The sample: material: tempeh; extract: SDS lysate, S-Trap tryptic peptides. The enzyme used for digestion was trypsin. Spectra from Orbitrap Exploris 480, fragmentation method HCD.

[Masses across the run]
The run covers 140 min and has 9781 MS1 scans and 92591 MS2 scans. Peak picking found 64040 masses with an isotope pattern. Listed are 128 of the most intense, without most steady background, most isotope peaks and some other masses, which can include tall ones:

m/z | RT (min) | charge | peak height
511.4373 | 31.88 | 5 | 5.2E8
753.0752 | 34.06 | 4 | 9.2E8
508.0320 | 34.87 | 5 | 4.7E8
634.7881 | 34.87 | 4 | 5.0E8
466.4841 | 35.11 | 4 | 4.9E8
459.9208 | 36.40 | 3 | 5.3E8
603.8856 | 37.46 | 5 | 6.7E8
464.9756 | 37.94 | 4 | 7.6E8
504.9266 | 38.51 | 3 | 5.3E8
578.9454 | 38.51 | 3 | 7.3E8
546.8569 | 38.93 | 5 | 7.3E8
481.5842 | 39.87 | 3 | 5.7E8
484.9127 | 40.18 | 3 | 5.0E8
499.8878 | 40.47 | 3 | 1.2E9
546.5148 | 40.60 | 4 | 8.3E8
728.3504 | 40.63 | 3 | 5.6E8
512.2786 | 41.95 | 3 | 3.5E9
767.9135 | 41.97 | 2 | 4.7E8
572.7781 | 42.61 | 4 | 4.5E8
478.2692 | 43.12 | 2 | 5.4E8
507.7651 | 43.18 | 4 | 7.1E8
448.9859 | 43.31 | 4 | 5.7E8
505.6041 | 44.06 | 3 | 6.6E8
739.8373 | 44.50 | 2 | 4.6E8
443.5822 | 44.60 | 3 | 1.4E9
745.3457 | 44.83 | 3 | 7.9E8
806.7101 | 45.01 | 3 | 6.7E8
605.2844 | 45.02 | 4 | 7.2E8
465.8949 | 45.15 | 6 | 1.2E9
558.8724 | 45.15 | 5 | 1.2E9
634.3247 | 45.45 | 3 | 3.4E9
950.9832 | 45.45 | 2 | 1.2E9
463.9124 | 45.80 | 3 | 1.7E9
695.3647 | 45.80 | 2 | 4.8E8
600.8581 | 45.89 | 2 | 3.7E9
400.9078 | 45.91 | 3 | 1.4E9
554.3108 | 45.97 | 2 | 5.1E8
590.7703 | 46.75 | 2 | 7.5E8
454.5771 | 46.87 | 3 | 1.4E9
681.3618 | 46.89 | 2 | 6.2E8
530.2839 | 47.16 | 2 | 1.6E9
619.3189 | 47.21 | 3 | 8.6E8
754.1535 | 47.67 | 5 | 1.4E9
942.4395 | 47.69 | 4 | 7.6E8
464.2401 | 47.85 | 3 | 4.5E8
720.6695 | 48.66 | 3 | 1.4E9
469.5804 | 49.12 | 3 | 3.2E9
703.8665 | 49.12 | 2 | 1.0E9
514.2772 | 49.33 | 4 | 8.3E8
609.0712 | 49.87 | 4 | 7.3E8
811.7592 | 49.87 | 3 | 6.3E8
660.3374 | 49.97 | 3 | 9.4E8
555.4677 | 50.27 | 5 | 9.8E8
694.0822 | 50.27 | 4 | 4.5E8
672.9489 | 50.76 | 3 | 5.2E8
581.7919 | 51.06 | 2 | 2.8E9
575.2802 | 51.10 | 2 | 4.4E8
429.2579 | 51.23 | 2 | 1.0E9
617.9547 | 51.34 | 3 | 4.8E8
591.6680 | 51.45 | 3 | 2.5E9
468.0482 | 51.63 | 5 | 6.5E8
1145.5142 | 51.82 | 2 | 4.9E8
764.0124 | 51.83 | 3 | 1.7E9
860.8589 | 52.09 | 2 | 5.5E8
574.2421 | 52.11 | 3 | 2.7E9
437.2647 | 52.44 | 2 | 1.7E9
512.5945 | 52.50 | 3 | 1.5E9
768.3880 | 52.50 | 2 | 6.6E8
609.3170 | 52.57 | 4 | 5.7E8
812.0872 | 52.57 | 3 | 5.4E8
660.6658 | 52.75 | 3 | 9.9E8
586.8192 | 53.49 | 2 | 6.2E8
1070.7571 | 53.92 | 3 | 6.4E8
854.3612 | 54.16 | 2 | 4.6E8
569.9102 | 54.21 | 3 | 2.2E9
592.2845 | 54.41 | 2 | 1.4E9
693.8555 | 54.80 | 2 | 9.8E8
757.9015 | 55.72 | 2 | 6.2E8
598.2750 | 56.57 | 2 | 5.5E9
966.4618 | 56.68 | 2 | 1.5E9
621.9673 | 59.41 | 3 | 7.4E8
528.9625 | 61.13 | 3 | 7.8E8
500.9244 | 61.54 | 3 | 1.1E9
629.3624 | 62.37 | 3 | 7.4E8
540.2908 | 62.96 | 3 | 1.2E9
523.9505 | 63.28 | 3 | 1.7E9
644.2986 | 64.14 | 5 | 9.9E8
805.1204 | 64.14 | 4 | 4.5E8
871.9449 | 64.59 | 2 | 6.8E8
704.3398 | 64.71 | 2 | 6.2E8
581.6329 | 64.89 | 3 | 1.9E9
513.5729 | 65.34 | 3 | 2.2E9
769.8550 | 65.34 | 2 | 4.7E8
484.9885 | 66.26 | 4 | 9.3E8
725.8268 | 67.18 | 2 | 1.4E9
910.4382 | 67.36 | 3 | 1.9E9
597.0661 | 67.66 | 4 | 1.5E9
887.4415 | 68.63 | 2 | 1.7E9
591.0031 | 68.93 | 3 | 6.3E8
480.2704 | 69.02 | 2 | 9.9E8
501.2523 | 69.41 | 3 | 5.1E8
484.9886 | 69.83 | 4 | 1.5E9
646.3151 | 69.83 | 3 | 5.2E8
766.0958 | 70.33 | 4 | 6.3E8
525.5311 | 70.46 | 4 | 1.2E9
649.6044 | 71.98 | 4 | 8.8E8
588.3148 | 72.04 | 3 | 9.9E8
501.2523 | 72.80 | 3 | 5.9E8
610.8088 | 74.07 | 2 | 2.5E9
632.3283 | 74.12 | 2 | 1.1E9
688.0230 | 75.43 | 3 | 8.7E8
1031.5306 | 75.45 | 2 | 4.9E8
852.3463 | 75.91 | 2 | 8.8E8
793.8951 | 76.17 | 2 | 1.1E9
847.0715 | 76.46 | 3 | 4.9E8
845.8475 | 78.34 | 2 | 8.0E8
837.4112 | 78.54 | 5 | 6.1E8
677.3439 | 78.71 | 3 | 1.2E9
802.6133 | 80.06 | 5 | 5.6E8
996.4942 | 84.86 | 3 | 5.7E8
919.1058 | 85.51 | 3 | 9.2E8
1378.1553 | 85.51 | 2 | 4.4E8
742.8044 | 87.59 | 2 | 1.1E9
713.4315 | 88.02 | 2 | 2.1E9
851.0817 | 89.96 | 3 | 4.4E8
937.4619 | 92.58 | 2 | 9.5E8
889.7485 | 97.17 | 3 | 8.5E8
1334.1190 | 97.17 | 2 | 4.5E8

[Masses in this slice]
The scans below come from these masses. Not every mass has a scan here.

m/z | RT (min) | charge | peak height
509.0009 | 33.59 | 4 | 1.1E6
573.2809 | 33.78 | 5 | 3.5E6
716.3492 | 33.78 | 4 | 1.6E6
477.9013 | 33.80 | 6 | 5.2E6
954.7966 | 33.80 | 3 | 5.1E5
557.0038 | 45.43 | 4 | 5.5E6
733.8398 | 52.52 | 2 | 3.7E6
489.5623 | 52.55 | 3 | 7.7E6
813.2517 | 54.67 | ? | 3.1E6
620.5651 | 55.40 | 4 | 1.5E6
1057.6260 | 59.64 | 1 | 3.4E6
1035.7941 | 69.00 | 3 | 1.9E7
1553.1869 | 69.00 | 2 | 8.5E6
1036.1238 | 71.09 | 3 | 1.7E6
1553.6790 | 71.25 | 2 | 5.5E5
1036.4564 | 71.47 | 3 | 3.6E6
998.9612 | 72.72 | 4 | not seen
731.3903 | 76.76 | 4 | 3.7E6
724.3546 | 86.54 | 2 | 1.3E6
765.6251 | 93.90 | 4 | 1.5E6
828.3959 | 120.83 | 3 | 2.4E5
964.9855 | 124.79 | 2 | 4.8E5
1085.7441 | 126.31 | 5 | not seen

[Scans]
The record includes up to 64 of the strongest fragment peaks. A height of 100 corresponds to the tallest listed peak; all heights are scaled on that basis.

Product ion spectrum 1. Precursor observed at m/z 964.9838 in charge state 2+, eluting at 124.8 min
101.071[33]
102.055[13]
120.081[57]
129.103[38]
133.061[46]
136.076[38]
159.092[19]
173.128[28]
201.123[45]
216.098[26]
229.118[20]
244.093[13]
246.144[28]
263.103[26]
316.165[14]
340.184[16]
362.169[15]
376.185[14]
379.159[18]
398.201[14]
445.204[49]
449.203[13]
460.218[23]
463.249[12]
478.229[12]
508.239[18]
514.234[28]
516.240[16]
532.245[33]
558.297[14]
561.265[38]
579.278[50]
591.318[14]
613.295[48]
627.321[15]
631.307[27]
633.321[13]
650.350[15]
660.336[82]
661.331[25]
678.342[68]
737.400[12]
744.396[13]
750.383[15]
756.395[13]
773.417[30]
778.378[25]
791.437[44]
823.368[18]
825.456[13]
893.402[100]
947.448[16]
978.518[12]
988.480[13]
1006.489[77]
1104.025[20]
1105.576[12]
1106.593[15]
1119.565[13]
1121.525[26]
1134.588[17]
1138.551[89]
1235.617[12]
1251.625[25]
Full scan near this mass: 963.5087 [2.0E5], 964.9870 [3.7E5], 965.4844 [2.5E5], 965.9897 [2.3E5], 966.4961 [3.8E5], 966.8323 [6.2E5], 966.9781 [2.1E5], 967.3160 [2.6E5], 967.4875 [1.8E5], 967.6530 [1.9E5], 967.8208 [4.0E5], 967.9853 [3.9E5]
Putative peptide: SLSQYVLPAFESVFDLN [0.99]
Assigned peaks: y1 at 133.061; y2 at 246.144; y4 at 508.239; y7 at 823.368; y10 at 1138.551; y11 at 1251.625; b2 at 201.123; b5 at 579.278; b6 at 678.342; b7 at 791.437; b10 at 1106.593; b11 at 1235.617; y2-NH3 at 229.118; y10-NH3 at 1121.525; b4-H2O at 398.201; b5-H2O at 561.265; b6-H2O at 660.336; b7-H2O at 773.417; a2 at 173.128; a6 at 650.350; internal SQ at 216.098; internal FD at 263.103; internal PAF at 316.165; internal VFD at 362.169; internal FDL at 376.185; internal SQY at 379.159; internal PAFE at 445.204; internal SVFD at 449.203; internal SQYV at 478.229; internal PAFESV at 631.307; immonium Q at 101.071; immonium E at 102.055; immonium F at 120.081; immonium Y at 136.076

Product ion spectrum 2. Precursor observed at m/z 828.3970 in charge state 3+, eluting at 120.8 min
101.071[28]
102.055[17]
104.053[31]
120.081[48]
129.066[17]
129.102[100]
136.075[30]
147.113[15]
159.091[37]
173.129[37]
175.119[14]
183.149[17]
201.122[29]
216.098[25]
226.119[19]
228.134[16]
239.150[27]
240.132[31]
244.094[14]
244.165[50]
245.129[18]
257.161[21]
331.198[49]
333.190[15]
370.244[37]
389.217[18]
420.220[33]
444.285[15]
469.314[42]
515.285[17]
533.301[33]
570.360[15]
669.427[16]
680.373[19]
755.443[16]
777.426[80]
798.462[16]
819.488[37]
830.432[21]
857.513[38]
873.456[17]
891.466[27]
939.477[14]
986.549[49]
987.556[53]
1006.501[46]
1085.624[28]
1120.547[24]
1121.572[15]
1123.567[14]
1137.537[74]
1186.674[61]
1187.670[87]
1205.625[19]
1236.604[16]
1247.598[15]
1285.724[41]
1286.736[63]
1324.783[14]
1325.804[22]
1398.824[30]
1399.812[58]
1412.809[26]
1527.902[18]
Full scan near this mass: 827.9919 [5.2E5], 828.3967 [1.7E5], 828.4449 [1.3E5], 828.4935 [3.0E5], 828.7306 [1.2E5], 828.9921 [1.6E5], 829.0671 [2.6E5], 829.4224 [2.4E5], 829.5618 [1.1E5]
Putative peptide: SLSQVLNMMDQVMDNPFLSASR [0.99]
Assigned peaks: y1 at 175.119; y3 at 333.190; y4 at 420.220; y5 at 533.301; y6 at 680.373; y7 at 777.426; y7^2+ at 389.217; y8 at 891.466; y9 at 1006.501; y10 at 1137.537; y11 at 1236.604; b2 at 201.122; b5 at 515.285; b8 at 873.456; b11 at 1247.598; y2-NH3 at 245.129; a2 at 173.129; immonium Q at 101.071; immonium M at 104.053; immonium F at 120.081
Likely interfering peptide: KQIVTVEGGLSVISPK, 2+, precursor 827.99. Ions: y1 at 147.113; y2 at 244.165; b2 at 257.161; y3 at 331.198; b3 at 370.244; y4 at 444.285; b4 at 469.314; b5 at 570.360; b6 at 669.427; y9 at 857.513; y10 at 986.549; y11 at 1085.624; y12 at 1186.674; b13 at 1324.783; y14 at 1398.824

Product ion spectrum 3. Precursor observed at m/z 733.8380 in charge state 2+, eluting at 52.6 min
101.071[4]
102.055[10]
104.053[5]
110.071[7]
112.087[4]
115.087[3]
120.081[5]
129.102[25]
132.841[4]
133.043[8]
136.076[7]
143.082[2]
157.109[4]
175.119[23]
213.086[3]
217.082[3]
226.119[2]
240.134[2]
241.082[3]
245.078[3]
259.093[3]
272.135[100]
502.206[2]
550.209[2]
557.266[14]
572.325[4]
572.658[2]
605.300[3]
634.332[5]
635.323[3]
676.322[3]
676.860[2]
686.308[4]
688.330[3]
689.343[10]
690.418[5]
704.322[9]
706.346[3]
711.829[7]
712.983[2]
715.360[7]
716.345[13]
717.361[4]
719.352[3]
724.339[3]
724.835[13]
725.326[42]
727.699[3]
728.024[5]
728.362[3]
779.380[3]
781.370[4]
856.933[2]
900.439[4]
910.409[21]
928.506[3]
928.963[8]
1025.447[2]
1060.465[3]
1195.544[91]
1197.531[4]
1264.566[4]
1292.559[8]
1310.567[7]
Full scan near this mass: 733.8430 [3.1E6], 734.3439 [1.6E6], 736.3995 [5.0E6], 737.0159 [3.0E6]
Putative peptide: RN[Deamidated]GIDETIC[Carbamidomethyl]TMR [0.99]
Assigned peaks: y1 at 175.119; y6 at 781.370; y7 at 910.409; y10 at 1195.544; y11 at 1310.567; b2 at 272.135; b5 at 557.266; b6 at 686.308; b8 at 900.439; b9 at 1060.465; b11 at 1292.559; y1-H2O at 157.109; y4-NH3 at 550.209; a11 at 1264.566; precursor-H2O^2+ at 724.835; precursor-NH3^2+ at 725.326; internal DE-CO at 217.082; internal DE at 245.078; immonium E at 102.055; immonium M at 104.053; immonium R-NH3 at 112.087; immonium C(cam) at 133.043

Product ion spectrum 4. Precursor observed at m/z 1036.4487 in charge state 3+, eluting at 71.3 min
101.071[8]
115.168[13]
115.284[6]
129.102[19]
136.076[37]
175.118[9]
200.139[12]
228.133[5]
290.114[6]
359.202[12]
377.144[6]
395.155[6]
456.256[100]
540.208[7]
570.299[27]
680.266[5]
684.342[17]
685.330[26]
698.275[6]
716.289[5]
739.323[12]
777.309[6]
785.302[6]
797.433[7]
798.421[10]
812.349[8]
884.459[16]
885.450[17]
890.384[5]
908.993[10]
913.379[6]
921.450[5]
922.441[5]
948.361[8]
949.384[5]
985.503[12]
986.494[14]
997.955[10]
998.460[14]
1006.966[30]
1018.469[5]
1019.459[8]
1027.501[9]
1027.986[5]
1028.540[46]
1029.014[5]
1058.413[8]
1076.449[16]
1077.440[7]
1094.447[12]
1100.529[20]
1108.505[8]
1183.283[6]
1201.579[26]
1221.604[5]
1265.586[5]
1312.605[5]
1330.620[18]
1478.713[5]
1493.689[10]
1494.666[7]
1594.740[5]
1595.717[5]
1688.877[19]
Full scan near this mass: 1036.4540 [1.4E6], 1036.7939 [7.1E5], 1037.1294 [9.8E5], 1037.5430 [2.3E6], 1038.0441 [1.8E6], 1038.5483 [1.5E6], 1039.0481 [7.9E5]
Putative peptide: GSYSYGTSYGAPYGTTYETN[Deamidated]TSINNPPSR selected as M+1 [0.70] or GSYSYGTSYGAPYGTTYETNTSIN[Deamidated]NPPSR selected as M+1 [0.20]
Assigned peaks (best match): y1 at 175.118; y3 at 359.202; y4 at 456.256; y5 at 570.299; y6 at 684.342; y7 at 797.433; y8 at 884.459; y9 at 985.503; y10 at 1100.529; y11 at 1201.579; y12 at 1330.620; y13 at 1493.689; y14 at 1594.740; y18^2+ at 1006.966; b4 at 395.155; b7 at 716.289; b11 at 1094.447; y12-H2O at 1312.605; y18-H2O^2+ at 997.955; y18-NH3^2+ at 998.460; b3-H2O at 290.114; b4-H2O at 377.144; b5-H2O at 540.208; b7-H2O at 698.275; b8-H2O at 785.302; b9-H2O at 948.361; internal IN-CO at 200.139; internal IN at 228.133; immonium Y at 136.076

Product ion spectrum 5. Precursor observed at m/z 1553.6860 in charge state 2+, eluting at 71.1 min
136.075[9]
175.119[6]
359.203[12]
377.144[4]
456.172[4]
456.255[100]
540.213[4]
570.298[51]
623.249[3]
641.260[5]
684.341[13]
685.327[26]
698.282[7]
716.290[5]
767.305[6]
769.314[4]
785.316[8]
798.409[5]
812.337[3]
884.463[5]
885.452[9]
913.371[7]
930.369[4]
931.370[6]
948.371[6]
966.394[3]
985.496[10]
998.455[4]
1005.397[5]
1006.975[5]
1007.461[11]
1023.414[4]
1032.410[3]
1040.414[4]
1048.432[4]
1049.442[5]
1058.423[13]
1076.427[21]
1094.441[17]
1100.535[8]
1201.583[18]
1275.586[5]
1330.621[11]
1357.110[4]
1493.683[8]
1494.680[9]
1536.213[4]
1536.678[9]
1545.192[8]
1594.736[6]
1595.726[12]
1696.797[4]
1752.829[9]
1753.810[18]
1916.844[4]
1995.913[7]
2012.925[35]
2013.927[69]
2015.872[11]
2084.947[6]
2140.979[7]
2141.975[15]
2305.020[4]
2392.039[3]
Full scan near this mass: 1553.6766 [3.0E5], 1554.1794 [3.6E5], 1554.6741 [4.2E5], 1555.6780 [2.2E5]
Putative peptide: GSYSYGTSYGAPYGTTYETNTSIN[Deamidated]NPPSR [0.75] or GSYSYGTSYGAPYGTTYETN[Deamidated]TSINNPPSR [0.20]
The fragments leave the site open.
Assigned peaks (best match): y1 at 175.119; y3 at 359.203; y4 at 456.255; y5 at 570.298; y6 at 685.327; y7 at 798.409; y8 at 885.452; y10 at 1100.535; y11 at 1201.583; y12 at 1330.621; y13 at 1493.683; y14 at 1594.736; y16 at 1752.829; y18 at 2012.925; y18^2+ at 1006.975; y20 at 2140.979; b7 at 716.290; b9 at 966.394; b10 at 1023.414; b11 at 1094.441; y18-NH3 at 1995.913; y18-NH3^2+ at 998.455; b4-H2O at 377.144; b5-H2O at 540.213; b7-H2O at 698.282; b8-H2O at 785.316; b9-H2O at 948.371; b10-H2O at 1005.397; b11-H2O at 1076.427; precursor-NH3^2+ at 1545.192; immonium Y at 136.075; y13 M+1 at 1494.680; y14 M+1 at 1595.726; y18 M+1 at 2013.927; y20 M+1 at 2141.975

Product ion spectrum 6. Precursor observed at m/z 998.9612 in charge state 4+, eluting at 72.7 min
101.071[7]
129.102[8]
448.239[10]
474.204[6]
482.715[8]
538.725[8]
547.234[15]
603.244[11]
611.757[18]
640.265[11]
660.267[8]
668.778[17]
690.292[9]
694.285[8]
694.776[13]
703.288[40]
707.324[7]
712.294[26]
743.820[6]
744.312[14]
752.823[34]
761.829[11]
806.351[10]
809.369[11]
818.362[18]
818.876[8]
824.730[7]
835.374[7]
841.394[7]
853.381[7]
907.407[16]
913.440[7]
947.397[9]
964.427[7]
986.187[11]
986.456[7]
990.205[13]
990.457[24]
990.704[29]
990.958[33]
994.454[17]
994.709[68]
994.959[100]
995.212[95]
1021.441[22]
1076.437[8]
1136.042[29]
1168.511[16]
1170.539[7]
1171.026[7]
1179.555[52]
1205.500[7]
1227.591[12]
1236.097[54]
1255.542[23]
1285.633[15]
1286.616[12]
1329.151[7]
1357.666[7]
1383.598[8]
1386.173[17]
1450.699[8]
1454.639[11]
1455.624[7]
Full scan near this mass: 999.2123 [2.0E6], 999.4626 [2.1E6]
Putative peptide: QGQHQQQEEEGGSVLSGFSKHFLAQSFNTNEDTAEK [0.99]
Assigned peaks: y4 at 448.239; y7 at 806.351; y8 at 907.407; y9 at 1021.441; y10 at 1168.511; y11 at 1255.542; y12 at 1383.598; y13 at 1454.639; y17^2+ at 990.457; y20^2+ at 1136.042; y21^2+ at 1179.555; y22^2+ at 1236.097; y23^2+ at 1285.633; y24^2+ at 1329.151; y25^2+ at 1357.666; y26^2+ at 1386.173; y27^2+ at 1450.699; b6 at 707.324; b7 at 835.374; b8 at 964.427; b8^2+ at 482.715; b9^2+ at 547.234; b10^2+ at 611.757; b11^2+ at 640.265; b12^2+ at 668.778; b13^2+ at 712.294; b14^2+ at 761.829; b15^2+ at 818.362; b22^3+ at 809.369; b25^3+ at 913.440; y1-H2O at 129.102; y21-H2O^2+ at 1170.539; y21-NH3^2+ at 1171.026; y22-NH3^2+ at 1227.591; b6-NH3 at 690.292; b8-NH3 at 947.397; b8-NH3^2+ at 474.204; b9-NH3 at 1076.437; b9-NH3^2+ at 538.725; b10-NH3 at 1205.500; b10-NH3^2+ at 603.244; b12-NH3^2+ at 660.267; b13-H2O^2+ at 703.288; b14-H2O^2+ at 752.823; b16-NH3^2+ at 853.381; a1 at 101.071; precursor-H2O^4+ at 994.454; precursor-NH3^4+ at 994.709; y17^2+ M+1 at 990.958; precursor-NH3^4+ M+1 at 994.959; precursor-NH3^4+ M+2 at 995.212

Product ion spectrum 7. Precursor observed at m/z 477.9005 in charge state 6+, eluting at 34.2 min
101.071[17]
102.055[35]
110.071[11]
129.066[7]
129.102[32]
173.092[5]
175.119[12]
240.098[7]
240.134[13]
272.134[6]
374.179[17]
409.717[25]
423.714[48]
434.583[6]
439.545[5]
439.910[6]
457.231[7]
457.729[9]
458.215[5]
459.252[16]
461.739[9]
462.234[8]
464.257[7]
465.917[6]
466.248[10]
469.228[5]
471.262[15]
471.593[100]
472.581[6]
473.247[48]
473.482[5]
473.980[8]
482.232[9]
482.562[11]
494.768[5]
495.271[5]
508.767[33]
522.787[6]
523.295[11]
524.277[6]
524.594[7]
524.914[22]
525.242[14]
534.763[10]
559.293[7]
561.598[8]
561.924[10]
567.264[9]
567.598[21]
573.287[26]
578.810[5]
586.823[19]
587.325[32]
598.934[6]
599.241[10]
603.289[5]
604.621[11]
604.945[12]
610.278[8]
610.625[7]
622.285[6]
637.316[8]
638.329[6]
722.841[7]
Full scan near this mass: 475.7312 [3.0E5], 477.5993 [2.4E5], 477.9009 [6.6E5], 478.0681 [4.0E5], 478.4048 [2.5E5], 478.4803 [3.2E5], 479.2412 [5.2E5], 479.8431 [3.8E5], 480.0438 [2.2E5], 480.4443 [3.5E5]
Putative peptide: RDRDFGVVAEQQQQHHQEDQQKR [0.90]
Assigned peaks: y1 at 175.119; y8^2+ at 534.763; y9^2+ at 603.289; b2 at 272.134; b6^2+ at 374.179; b7^2+ at 423.714; b8^2+ at 473.247; b9^2+ at 508.767; b10^2+ at 573.287; b11^2+ at 637.316; y7-H2O^2+ at 457.231; y11-NH3^2+ at 722.841; immonium Q at 101.071; immonium E at 102.055; immonium H at 110.071

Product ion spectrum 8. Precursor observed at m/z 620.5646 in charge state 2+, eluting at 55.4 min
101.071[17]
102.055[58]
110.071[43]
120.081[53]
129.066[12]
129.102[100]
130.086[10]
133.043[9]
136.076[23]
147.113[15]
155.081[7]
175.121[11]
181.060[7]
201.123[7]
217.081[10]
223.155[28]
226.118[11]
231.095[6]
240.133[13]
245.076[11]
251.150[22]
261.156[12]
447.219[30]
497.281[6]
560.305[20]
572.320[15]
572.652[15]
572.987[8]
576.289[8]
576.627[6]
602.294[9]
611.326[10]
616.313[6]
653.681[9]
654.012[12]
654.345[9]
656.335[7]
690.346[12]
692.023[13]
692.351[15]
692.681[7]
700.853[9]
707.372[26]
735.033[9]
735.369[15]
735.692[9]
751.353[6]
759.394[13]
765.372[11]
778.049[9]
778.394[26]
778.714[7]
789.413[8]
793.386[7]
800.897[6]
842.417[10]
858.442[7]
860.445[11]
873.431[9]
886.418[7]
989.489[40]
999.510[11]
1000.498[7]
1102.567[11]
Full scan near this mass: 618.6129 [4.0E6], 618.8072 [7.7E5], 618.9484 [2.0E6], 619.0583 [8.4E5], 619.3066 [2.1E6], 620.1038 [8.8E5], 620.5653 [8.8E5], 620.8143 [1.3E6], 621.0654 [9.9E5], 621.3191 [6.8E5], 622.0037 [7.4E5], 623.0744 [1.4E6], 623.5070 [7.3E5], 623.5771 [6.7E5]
Putative peptide: no peptide assigned

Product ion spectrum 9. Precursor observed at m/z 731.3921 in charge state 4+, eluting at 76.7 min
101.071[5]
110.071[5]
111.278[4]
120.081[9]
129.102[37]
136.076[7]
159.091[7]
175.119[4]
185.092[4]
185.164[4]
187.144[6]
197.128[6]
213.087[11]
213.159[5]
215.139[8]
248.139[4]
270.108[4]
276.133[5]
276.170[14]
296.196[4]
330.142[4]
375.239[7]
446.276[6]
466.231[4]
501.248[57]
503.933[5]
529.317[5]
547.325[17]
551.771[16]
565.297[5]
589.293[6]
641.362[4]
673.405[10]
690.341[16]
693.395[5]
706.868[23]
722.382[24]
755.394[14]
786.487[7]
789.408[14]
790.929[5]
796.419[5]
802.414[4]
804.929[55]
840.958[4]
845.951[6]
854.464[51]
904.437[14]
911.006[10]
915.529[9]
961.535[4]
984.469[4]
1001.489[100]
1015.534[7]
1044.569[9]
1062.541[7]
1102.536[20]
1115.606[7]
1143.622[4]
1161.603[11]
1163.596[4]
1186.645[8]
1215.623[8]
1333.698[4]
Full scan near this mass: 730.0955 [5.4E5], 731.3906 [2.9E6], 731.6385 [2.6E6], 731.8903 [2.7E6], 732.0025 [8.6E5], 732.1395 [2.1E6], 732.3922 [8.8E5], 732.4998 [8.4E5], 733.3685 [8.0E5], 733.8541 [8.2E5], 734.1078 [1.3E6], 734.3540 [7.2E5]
Putative peptide: FKVATPANWKPGDPVVITPDVTNEQAK [0.99]
Assigned peaks: y5 at 589.293; y6 at 690.341; y7 at 789.408; y8 at 904.437; y9 at 1001.489; y9^2+ at 501.248; y10 at 1102.536; y10^2+ at 551.771; y11 at 1215.623; b2 at 276.170; b3 at 375.239; b4 at 446.276; b5 at 547.325; b9 at 1015.534; b10 at 1143.622; b13^2+ at 706.868; b14^2+ at 755.394; b14^3+ at 503.933; b15^2+ at 804.929; b16^2+ at 854.464; b17^2+ at 911.006; b18^2+ at 961.535; b18^3+ at 641.362; y1-H2O at 129.102; y9-NH3 at 984.469; b5-H2O at 529.317; b15-NH3^2+ at 796.419; b16-NH3^2+ at 845.951; internal DP-CO at 185.092; internal VI-CO at 185.164; internal IT-CO at 187.144; internal PV at 197.128; internal DP at 213.087; internal VI at 213.159; internal IT at 215.139; internal PGD at 270.108; internal PVV at 296.196; internal PGDPV at 466.231; internal PGDPVV at 565.297; immonium Q at 101.071; immonium F at 120.081; immonium W at 159.091

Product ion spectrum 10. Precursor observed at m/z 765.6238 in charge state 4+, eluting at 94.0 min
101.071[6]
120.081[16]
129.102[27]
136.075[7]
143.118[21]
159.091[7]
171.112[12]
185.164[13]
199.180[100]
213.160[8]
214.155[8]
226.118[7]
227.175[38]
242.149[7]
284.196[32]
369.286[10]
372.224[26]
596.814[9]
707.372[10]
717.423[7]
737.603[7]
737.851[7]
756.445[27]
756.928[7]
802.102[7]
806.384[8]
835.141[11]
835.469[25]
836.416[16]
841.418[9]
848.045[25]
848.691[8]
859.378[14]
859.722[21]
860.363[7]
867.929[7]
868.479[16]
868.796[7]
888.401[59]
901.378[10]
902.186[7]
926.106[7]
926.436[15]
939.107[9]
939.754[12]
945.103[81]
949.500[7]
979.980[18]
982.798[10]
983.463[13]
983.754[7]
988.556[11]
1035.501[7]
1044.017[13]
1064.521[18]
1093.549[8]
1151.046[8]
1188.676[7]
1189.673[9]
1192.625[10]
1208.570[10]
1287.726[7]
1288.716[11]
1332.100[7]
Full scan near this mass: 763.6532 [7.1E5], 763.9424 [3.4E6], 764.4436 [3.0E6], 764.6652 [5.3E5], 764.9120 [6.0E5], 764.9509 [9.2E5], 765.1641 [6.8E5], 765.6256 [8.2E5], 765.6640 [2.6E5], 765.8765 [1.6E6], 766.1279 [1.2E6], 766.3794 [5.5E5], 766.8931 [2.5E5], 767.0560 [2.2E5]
Putative peptide: LLGLSC[Carbamidomethyl]DDVQSHNEWIKDIEAYTPGAK [0.99]
Assigned peaks: y4 at 372.224; y7 at 707.372; y8 at 836.416; y9 at 949.500; y10 at 1064.521; y11 at 1192.625; y11^2+ at 596.814; y15^2+ at 867.929; y17^2+ at 979.980; y18^2+ at 1044.017; y19^2+ at 1093.549; y20^2+ at 1151.046; y21^2+ at 1208.570; y23^2+ at 1332.100; y23^3+ at 888.401; y24^3+ at 926.106; y25^3+ at 945.103; y26^3+ at 982.798; b2 at 227.175; b3 at 284.196; y1-H2O at 129.102; y18-NH3^2+ at 1035.501; a2 at 199.180; internal LG-CO at 143.118; internal LG at 171.112; internal PGA at 226.118; immonium Q at 101.071; immonium Y at 136.075; immonium W at 159.091; y24^3+ M+1 at 926.436

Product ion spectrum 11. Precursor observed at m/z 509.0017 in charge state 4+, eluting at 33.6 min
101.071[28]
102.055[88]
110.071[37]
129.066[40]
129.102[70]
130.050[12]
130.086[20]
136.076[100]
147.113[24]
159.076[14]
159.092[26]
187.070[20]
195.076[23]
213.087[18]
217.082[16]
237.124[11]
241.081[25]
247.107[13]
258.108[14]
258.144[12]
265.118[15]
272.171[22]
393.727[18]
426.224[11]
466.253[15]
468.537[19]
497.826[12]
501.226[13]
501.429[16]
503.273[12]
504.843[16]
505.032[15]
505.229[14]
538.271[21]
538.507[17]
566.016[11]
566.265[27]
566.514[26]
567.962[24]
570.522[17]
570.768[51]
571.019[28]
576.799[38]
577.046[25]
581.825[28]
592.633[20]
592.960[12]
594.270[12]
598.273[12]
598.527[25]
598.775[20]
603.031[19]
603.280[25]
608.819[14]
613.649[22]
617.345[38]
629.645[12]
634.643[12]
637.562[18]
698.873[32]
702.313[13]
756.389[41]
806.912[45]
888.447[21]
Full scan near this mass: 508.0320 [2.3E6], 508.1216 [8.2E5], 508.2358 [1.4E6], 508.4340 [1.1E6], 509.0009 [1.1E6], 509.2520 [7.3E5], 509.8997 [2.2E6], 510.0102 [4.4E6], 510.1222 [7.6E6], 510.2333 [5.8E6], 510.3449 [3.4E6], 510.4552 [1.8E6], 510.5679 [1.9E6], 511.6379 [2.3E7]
Putative peptide: AGEYTDYASQKAKETKDK [0.90]
Assigned peaks: y1 at 147.113; y10^2+ at 581.825; y11^2+ at 617.345; y12^2+ at 698.873; y12^3+ at 466.253; y13^2+ at 756.389; y14^2+ at 806.912; y15^2+ at 888.447; y15^3+ at 592.633; b2 at 129.066; b3 at 258.108; y1-H2O at 129.102; y1-NH3 at 130.086; a2 at 101.071; immonium E at 102.055; immonium Y at 136.076

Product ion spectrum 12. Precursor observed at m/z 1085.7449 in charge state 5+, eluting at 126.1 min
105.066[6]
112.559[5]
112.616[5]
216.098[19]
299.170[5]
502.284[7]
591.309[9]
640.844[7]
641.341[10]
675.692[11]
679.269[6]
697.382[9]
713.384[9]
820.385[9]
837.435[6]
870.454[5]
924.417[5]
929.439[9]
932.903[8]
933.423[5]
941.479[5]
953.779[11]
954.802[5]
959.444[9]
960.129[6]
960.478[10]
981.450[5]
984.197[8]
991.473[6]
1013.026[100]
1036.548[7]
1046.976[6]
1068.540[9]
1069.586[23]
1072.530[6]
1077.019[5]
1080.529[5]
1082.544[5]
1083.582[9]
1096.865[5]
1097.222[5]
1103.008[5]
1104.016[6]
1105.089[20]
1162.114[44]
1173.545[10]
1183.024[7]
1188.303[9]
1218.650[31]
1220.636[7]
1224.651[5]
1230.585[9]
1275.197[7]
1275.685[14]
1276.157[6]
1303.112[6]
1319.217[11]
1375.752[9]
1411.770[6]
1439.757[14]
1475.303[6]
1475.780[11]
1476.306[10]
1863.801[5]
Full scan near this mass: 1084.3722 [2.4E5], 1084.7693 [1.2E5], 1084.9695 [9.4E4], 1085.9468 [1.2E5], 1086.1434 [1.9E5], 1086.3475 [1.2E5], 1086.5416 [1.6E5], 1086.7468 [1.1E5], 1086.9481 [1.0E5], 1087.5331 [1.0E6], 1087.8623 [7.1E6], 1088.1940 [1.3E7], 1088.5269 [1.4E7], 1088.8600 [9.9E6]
Putative peptide: unknown

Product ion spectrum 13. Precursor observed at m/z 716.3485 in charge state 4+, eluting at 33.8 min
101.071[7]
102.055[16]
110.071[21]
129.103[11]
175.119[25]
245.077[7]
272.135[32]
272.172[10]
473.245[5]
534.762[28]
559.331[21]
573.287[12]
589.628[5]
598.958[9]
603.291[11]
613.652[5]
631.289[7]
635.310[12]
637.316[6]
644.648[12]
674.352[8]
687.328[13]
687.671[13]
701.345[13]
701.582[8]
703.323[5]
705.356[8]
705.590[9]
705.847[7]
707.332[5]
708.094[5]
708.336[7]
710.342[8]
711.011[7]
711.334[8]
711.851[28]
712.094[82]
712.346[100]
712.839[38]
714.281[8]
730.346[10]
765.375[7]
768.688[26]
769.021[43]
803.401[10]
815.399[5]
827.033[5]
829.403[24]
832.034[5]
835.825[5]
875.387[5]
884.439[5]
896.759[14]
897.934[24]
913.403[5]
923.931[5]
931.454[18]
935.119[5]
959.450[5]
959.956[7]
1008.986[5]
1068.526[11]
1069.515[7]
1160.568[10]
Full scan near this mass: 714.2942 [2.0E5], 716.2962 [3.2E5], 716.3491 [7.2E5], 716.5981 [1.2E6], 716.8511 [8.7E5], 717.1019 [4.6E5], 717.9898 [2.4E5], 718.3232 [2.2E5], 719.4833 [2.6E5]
The same neutral mass as scan 7, in a different charge state and at about the same time. The peaks in common include scan 7's b2, b8^2+, b10^2+, b11^2+, y1, y8^2+ and y9^2+.
Putative peptide: RDRDFGVVAEQQQQHHQEDQQKR [0.99]
Assigned peaks: y1 at 175.119; y4 at 559.331; y5 at 674.352; y6 at 803.401; y7 at 931.454; y8 at 1068.526; y8^2+ at 534.762; y9^2+ at 603.291; y14^2+ at 923.931; y15^2+ at 959.450; y16^2+ at 1008.986; y19^2+ at 1160.568; b2 at 272.135; b8^2+ at 473.245; b10^2+ at 573.287; b11^2+ at 637.316; b12^2+ at 701.345; b13^2+ at 765.375; b14^2+ at 829.403; b15^2+ at 897.934; b15^3+ at 598.958; b16^3+ at 644.648; b17^3+ at 687.328; b18^3+ at 730.346; b19^3+ at 768.688; b22^3+ at 896.759; precursor-H2O^4+ at 711.851; precursor-NH3^4+ at 712.094; internal ED at 245.077; immonium Q at 101.071; immonium E at 102.055; immonium H at 110.071; precursor-NH3^4+ M+1 at 712.346; b19^3+ M+1 at 769.021; y15^2+ M+1 at 959.956

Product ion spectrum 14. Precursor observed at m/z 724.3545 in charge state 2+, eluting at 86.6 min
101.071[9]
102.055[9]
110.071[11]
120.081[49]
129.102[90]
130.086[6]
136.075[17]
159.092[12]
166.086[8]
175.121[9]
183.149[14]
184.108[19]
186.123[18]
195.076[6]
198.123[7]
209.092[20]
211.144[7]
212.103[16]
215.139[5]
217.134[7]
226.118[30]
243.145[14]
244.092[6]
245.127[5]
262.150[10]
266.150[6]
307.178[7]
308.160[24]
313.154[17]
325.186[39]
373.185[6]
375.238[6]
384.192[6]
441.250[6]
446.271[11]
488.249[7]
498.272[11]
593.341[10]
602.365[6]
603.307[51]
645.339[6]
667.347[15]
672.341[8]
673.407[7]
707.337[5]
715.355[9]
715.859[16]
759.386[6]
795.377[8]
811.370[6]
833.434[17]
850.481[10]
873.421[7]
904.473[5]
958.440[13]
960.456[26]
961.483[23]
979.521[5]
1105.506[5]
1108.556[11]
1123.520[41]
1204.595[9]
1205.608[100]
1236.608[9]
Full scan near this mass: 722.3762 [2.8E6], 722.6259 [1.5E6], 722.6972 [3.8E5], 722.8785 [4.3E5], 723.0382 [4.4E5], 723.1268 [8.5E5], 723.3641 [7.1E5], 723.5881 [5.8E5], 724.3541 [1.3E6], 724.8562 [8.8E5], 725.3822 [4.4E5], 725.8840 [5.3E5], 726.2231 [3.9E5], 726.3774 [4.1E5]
Putative peptide: NPIYSNNFGKFF [0.99]
Assigned peaks: y1 at 166.086; y2 at 313.154; y3 at 441.250; y4 at 498.272; y5 at 645.339; y6 at 759.386; y7 at 873.421; y8 at 960.456; y9 at 1123.520; y10 at 1236.608; b2 at 212.103; b3 at 325.186; b4 at 488.249; y9-H2O at 1105.506; b2-NH3 at 195.076; b3-H2O at 307.178; b3-NH3 at 308.160; a2 at 184.108; immonium F at 120.081; immonium Y at 136.075

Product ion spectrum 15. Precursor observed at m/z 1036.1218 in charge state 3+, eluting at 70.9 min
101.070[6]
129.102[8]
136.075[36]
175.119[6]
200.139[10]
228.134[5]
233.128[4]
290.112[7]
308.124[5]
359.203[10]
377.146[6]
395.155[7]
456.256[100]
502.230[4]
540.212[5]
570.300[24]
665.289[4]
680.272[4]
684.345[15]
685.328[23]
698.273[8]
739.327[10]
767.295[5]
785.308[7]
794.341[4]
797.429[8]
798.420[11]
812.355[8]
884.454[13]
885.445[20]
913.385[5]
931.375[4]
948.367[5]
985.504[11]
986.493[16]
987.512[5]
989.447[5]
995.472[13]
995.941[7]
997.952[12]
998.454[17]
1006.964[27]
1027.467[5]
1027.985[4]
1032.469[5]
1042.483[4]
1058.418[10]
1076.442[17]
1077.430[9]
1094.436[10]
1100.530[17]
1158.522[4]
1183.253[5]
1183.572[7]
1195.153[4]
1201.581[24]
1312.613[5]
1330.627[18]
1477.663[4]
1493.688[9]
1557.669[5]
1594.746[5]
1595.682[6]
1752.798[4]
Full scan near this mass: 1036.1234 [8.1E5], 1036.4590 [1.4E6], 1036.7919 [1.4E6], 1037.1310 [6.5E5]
Putative peptide: GSYSYGTSYGAPYGTTYETNTSIN[Deamidated]NPPSR [0.50] or GSYSYGTSYGAPYGTTYETN[Deamidated]TSINNPPSR [0.45]
The fragments leave the site open.
Assigned peaks (best match): y1 at 175.119; y3 at 359.203; y4 at 456.256; y5 at 570.300; y6 at 685.328; y7 at 798.420; y8 at 885.445; y9 at 986.493; y10 at 1100.530; y11 at 1201.581; y12 at 1330.627; y13 at 1493.688; y14 at 1594.746; y16 at 1752.798; y18^2+ at 1006.964; y19^2+ at 1042.483; b3 at 308.124; b4 at 395.155; b11 at 1094.436; y11-H2O at 1183.572; y12-H2O at 1312.613; y18-H2O^2+ at 997.952; y18-NH3^2+ at 998.454; b3-H2O at 290.112; b4-H2O at 377.146; b5-H2O at 540.212; b7-H2O at 698.273; b8-H2O at 785.308; b9-H2O at 948.367; b11-H2O at 1076.442; b16-H2O at 1595.682; immonium Y at 136.075

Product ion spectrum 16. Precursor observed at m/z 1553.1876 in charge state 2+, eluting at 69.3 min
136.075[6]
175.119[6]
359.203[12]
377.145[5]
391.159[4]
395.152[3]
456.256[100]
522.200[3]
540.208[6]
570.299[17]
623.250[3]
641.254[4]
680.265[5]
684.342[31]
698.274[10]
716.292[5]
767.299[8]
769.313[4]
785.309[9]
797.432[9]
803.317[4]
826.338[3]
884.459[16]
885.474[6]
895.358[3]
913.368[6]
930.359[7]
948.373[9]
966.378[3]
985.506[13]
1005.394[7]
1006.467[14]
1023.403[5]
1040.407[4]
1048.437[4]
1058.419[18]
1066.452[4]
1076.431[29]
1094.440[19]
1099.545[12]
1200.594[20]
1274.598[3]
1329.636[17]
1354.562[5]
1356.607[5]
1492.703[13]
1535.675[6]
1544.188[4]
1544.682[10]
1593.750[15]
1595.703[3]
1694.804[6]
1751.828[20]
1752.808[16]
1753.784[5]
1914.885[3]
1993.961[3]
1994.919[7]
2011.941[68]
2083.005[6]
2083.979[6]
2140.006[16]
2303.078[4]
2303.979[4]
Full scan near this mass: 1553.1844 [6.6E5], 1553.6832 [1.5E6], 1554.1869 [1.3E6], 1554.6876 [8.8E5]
Putative peptide: GSYSYGTSYGAPYGTTYETNTSINNPPSR [0.99]
Assigned peaks: y1 at 175.119; y3 at 359.203; y4 at 456.256; y5 at 570.299; y6 at 684.342; y7 at 797.432; y8 at 884.459; y9 at 985.506; y10 at 1099.545; y11 at 1200.594; y12 at 1329.636; y13 at 1492.703; y14 at 1593.750; y15 at 1694.804; y16 at 1751.828; y17 at 1914.885; y18 at 2011.941; y18^2+ at 1006.467; y19 at 2083.005; y20 at 2140.006; y21 at 2303.078; y24^2+ at 1274.598; b4 at 395.152; b7 at 716.292; b8 at 803.317; b9 at 966.378; b10 at 1023.403; b11 at 1094.440; b13 at 1354.562; y18-H2O at 1993.961; y18-NH3 at 1994.919; b4-H2O at 377.145; b5-H2O at 540.208; b7-H2O at 698.274; b8-H2O at 785.309; b9-H2O at 948.373; b10-H2O at 1005.394; b11-H2O at 1076.431; a11 at 1066.452; precursor-H2O^2+ at 1544.188; precursor-NH3^2+ at 1544.682; immonium Y at 136.075

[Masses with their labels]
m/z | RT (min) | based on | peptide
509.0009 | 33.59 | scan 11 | AGEYTDYASQKAKETKDK
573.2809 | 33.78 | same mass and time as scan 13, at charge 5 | RDRDFGVVAEQQQQHHQEDQQKR
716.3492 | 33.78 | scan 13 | RDRDFGVVAEQQQQHHQEDQQKR
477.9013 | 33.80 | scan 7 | RDRDFGVVAEQQQQHHQEDQQKR
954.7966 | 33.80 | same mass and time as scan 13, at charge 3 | RDRDFGVVAEQQQQHHQEDQQKR
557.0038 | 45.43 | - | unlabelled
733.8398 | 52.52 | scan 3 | RN[Deamidated]GIDETIC[Carbamidomethyl]TMR
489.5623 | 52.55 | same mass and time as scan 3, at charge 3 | RN[Deamidated]GIDETIC[Carbamidomethyl]TMR
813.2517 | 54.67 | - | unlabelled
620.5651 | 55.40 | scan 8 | unlabelled
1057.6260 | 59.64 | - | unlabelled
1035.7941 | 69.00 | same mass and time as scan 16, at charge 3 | GSYSYGTSYGAPYGTTYETNTSINNPPSR
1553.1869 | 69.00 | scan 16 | GSYSYGTSYGAPYGTTYETNTSINNPPSR
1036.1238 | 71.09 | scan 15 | GSYSYGTSYGAPYGTTYETNTSIN[Deamidated]NPPSR (site uncertain)
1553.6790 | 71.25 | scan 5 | GSYSYGTSYGAPYGTTYETNTSIN[Deamidated]NPPSR (site uncertain)
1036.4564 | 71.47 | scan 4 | GSYSYGTSYGAPYGTTYETN[Deamidated]TSINNPPSR selected as M+1 (uncertain)
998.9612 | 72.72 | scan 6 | QGQHQQQEEEGGSVLSGFSKHFLAQSFNTNEDTAEK
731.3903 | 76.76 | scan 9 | FKVATPANWKPGDPVVITPDVTNEQAK
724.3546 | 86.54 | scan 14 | NPIYSNNFGKFF
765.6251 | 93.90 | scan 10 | LLGLSC[Carbamidomethyl]DDVQSHNEWIKDIEAYTPGAK
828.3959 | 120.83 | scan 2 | SLSQVLNMMDQVMDNPFLSASR
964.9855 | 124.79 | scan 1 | SLSQYVLPAFESVFDLN
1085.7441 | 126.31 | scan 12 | unlabelled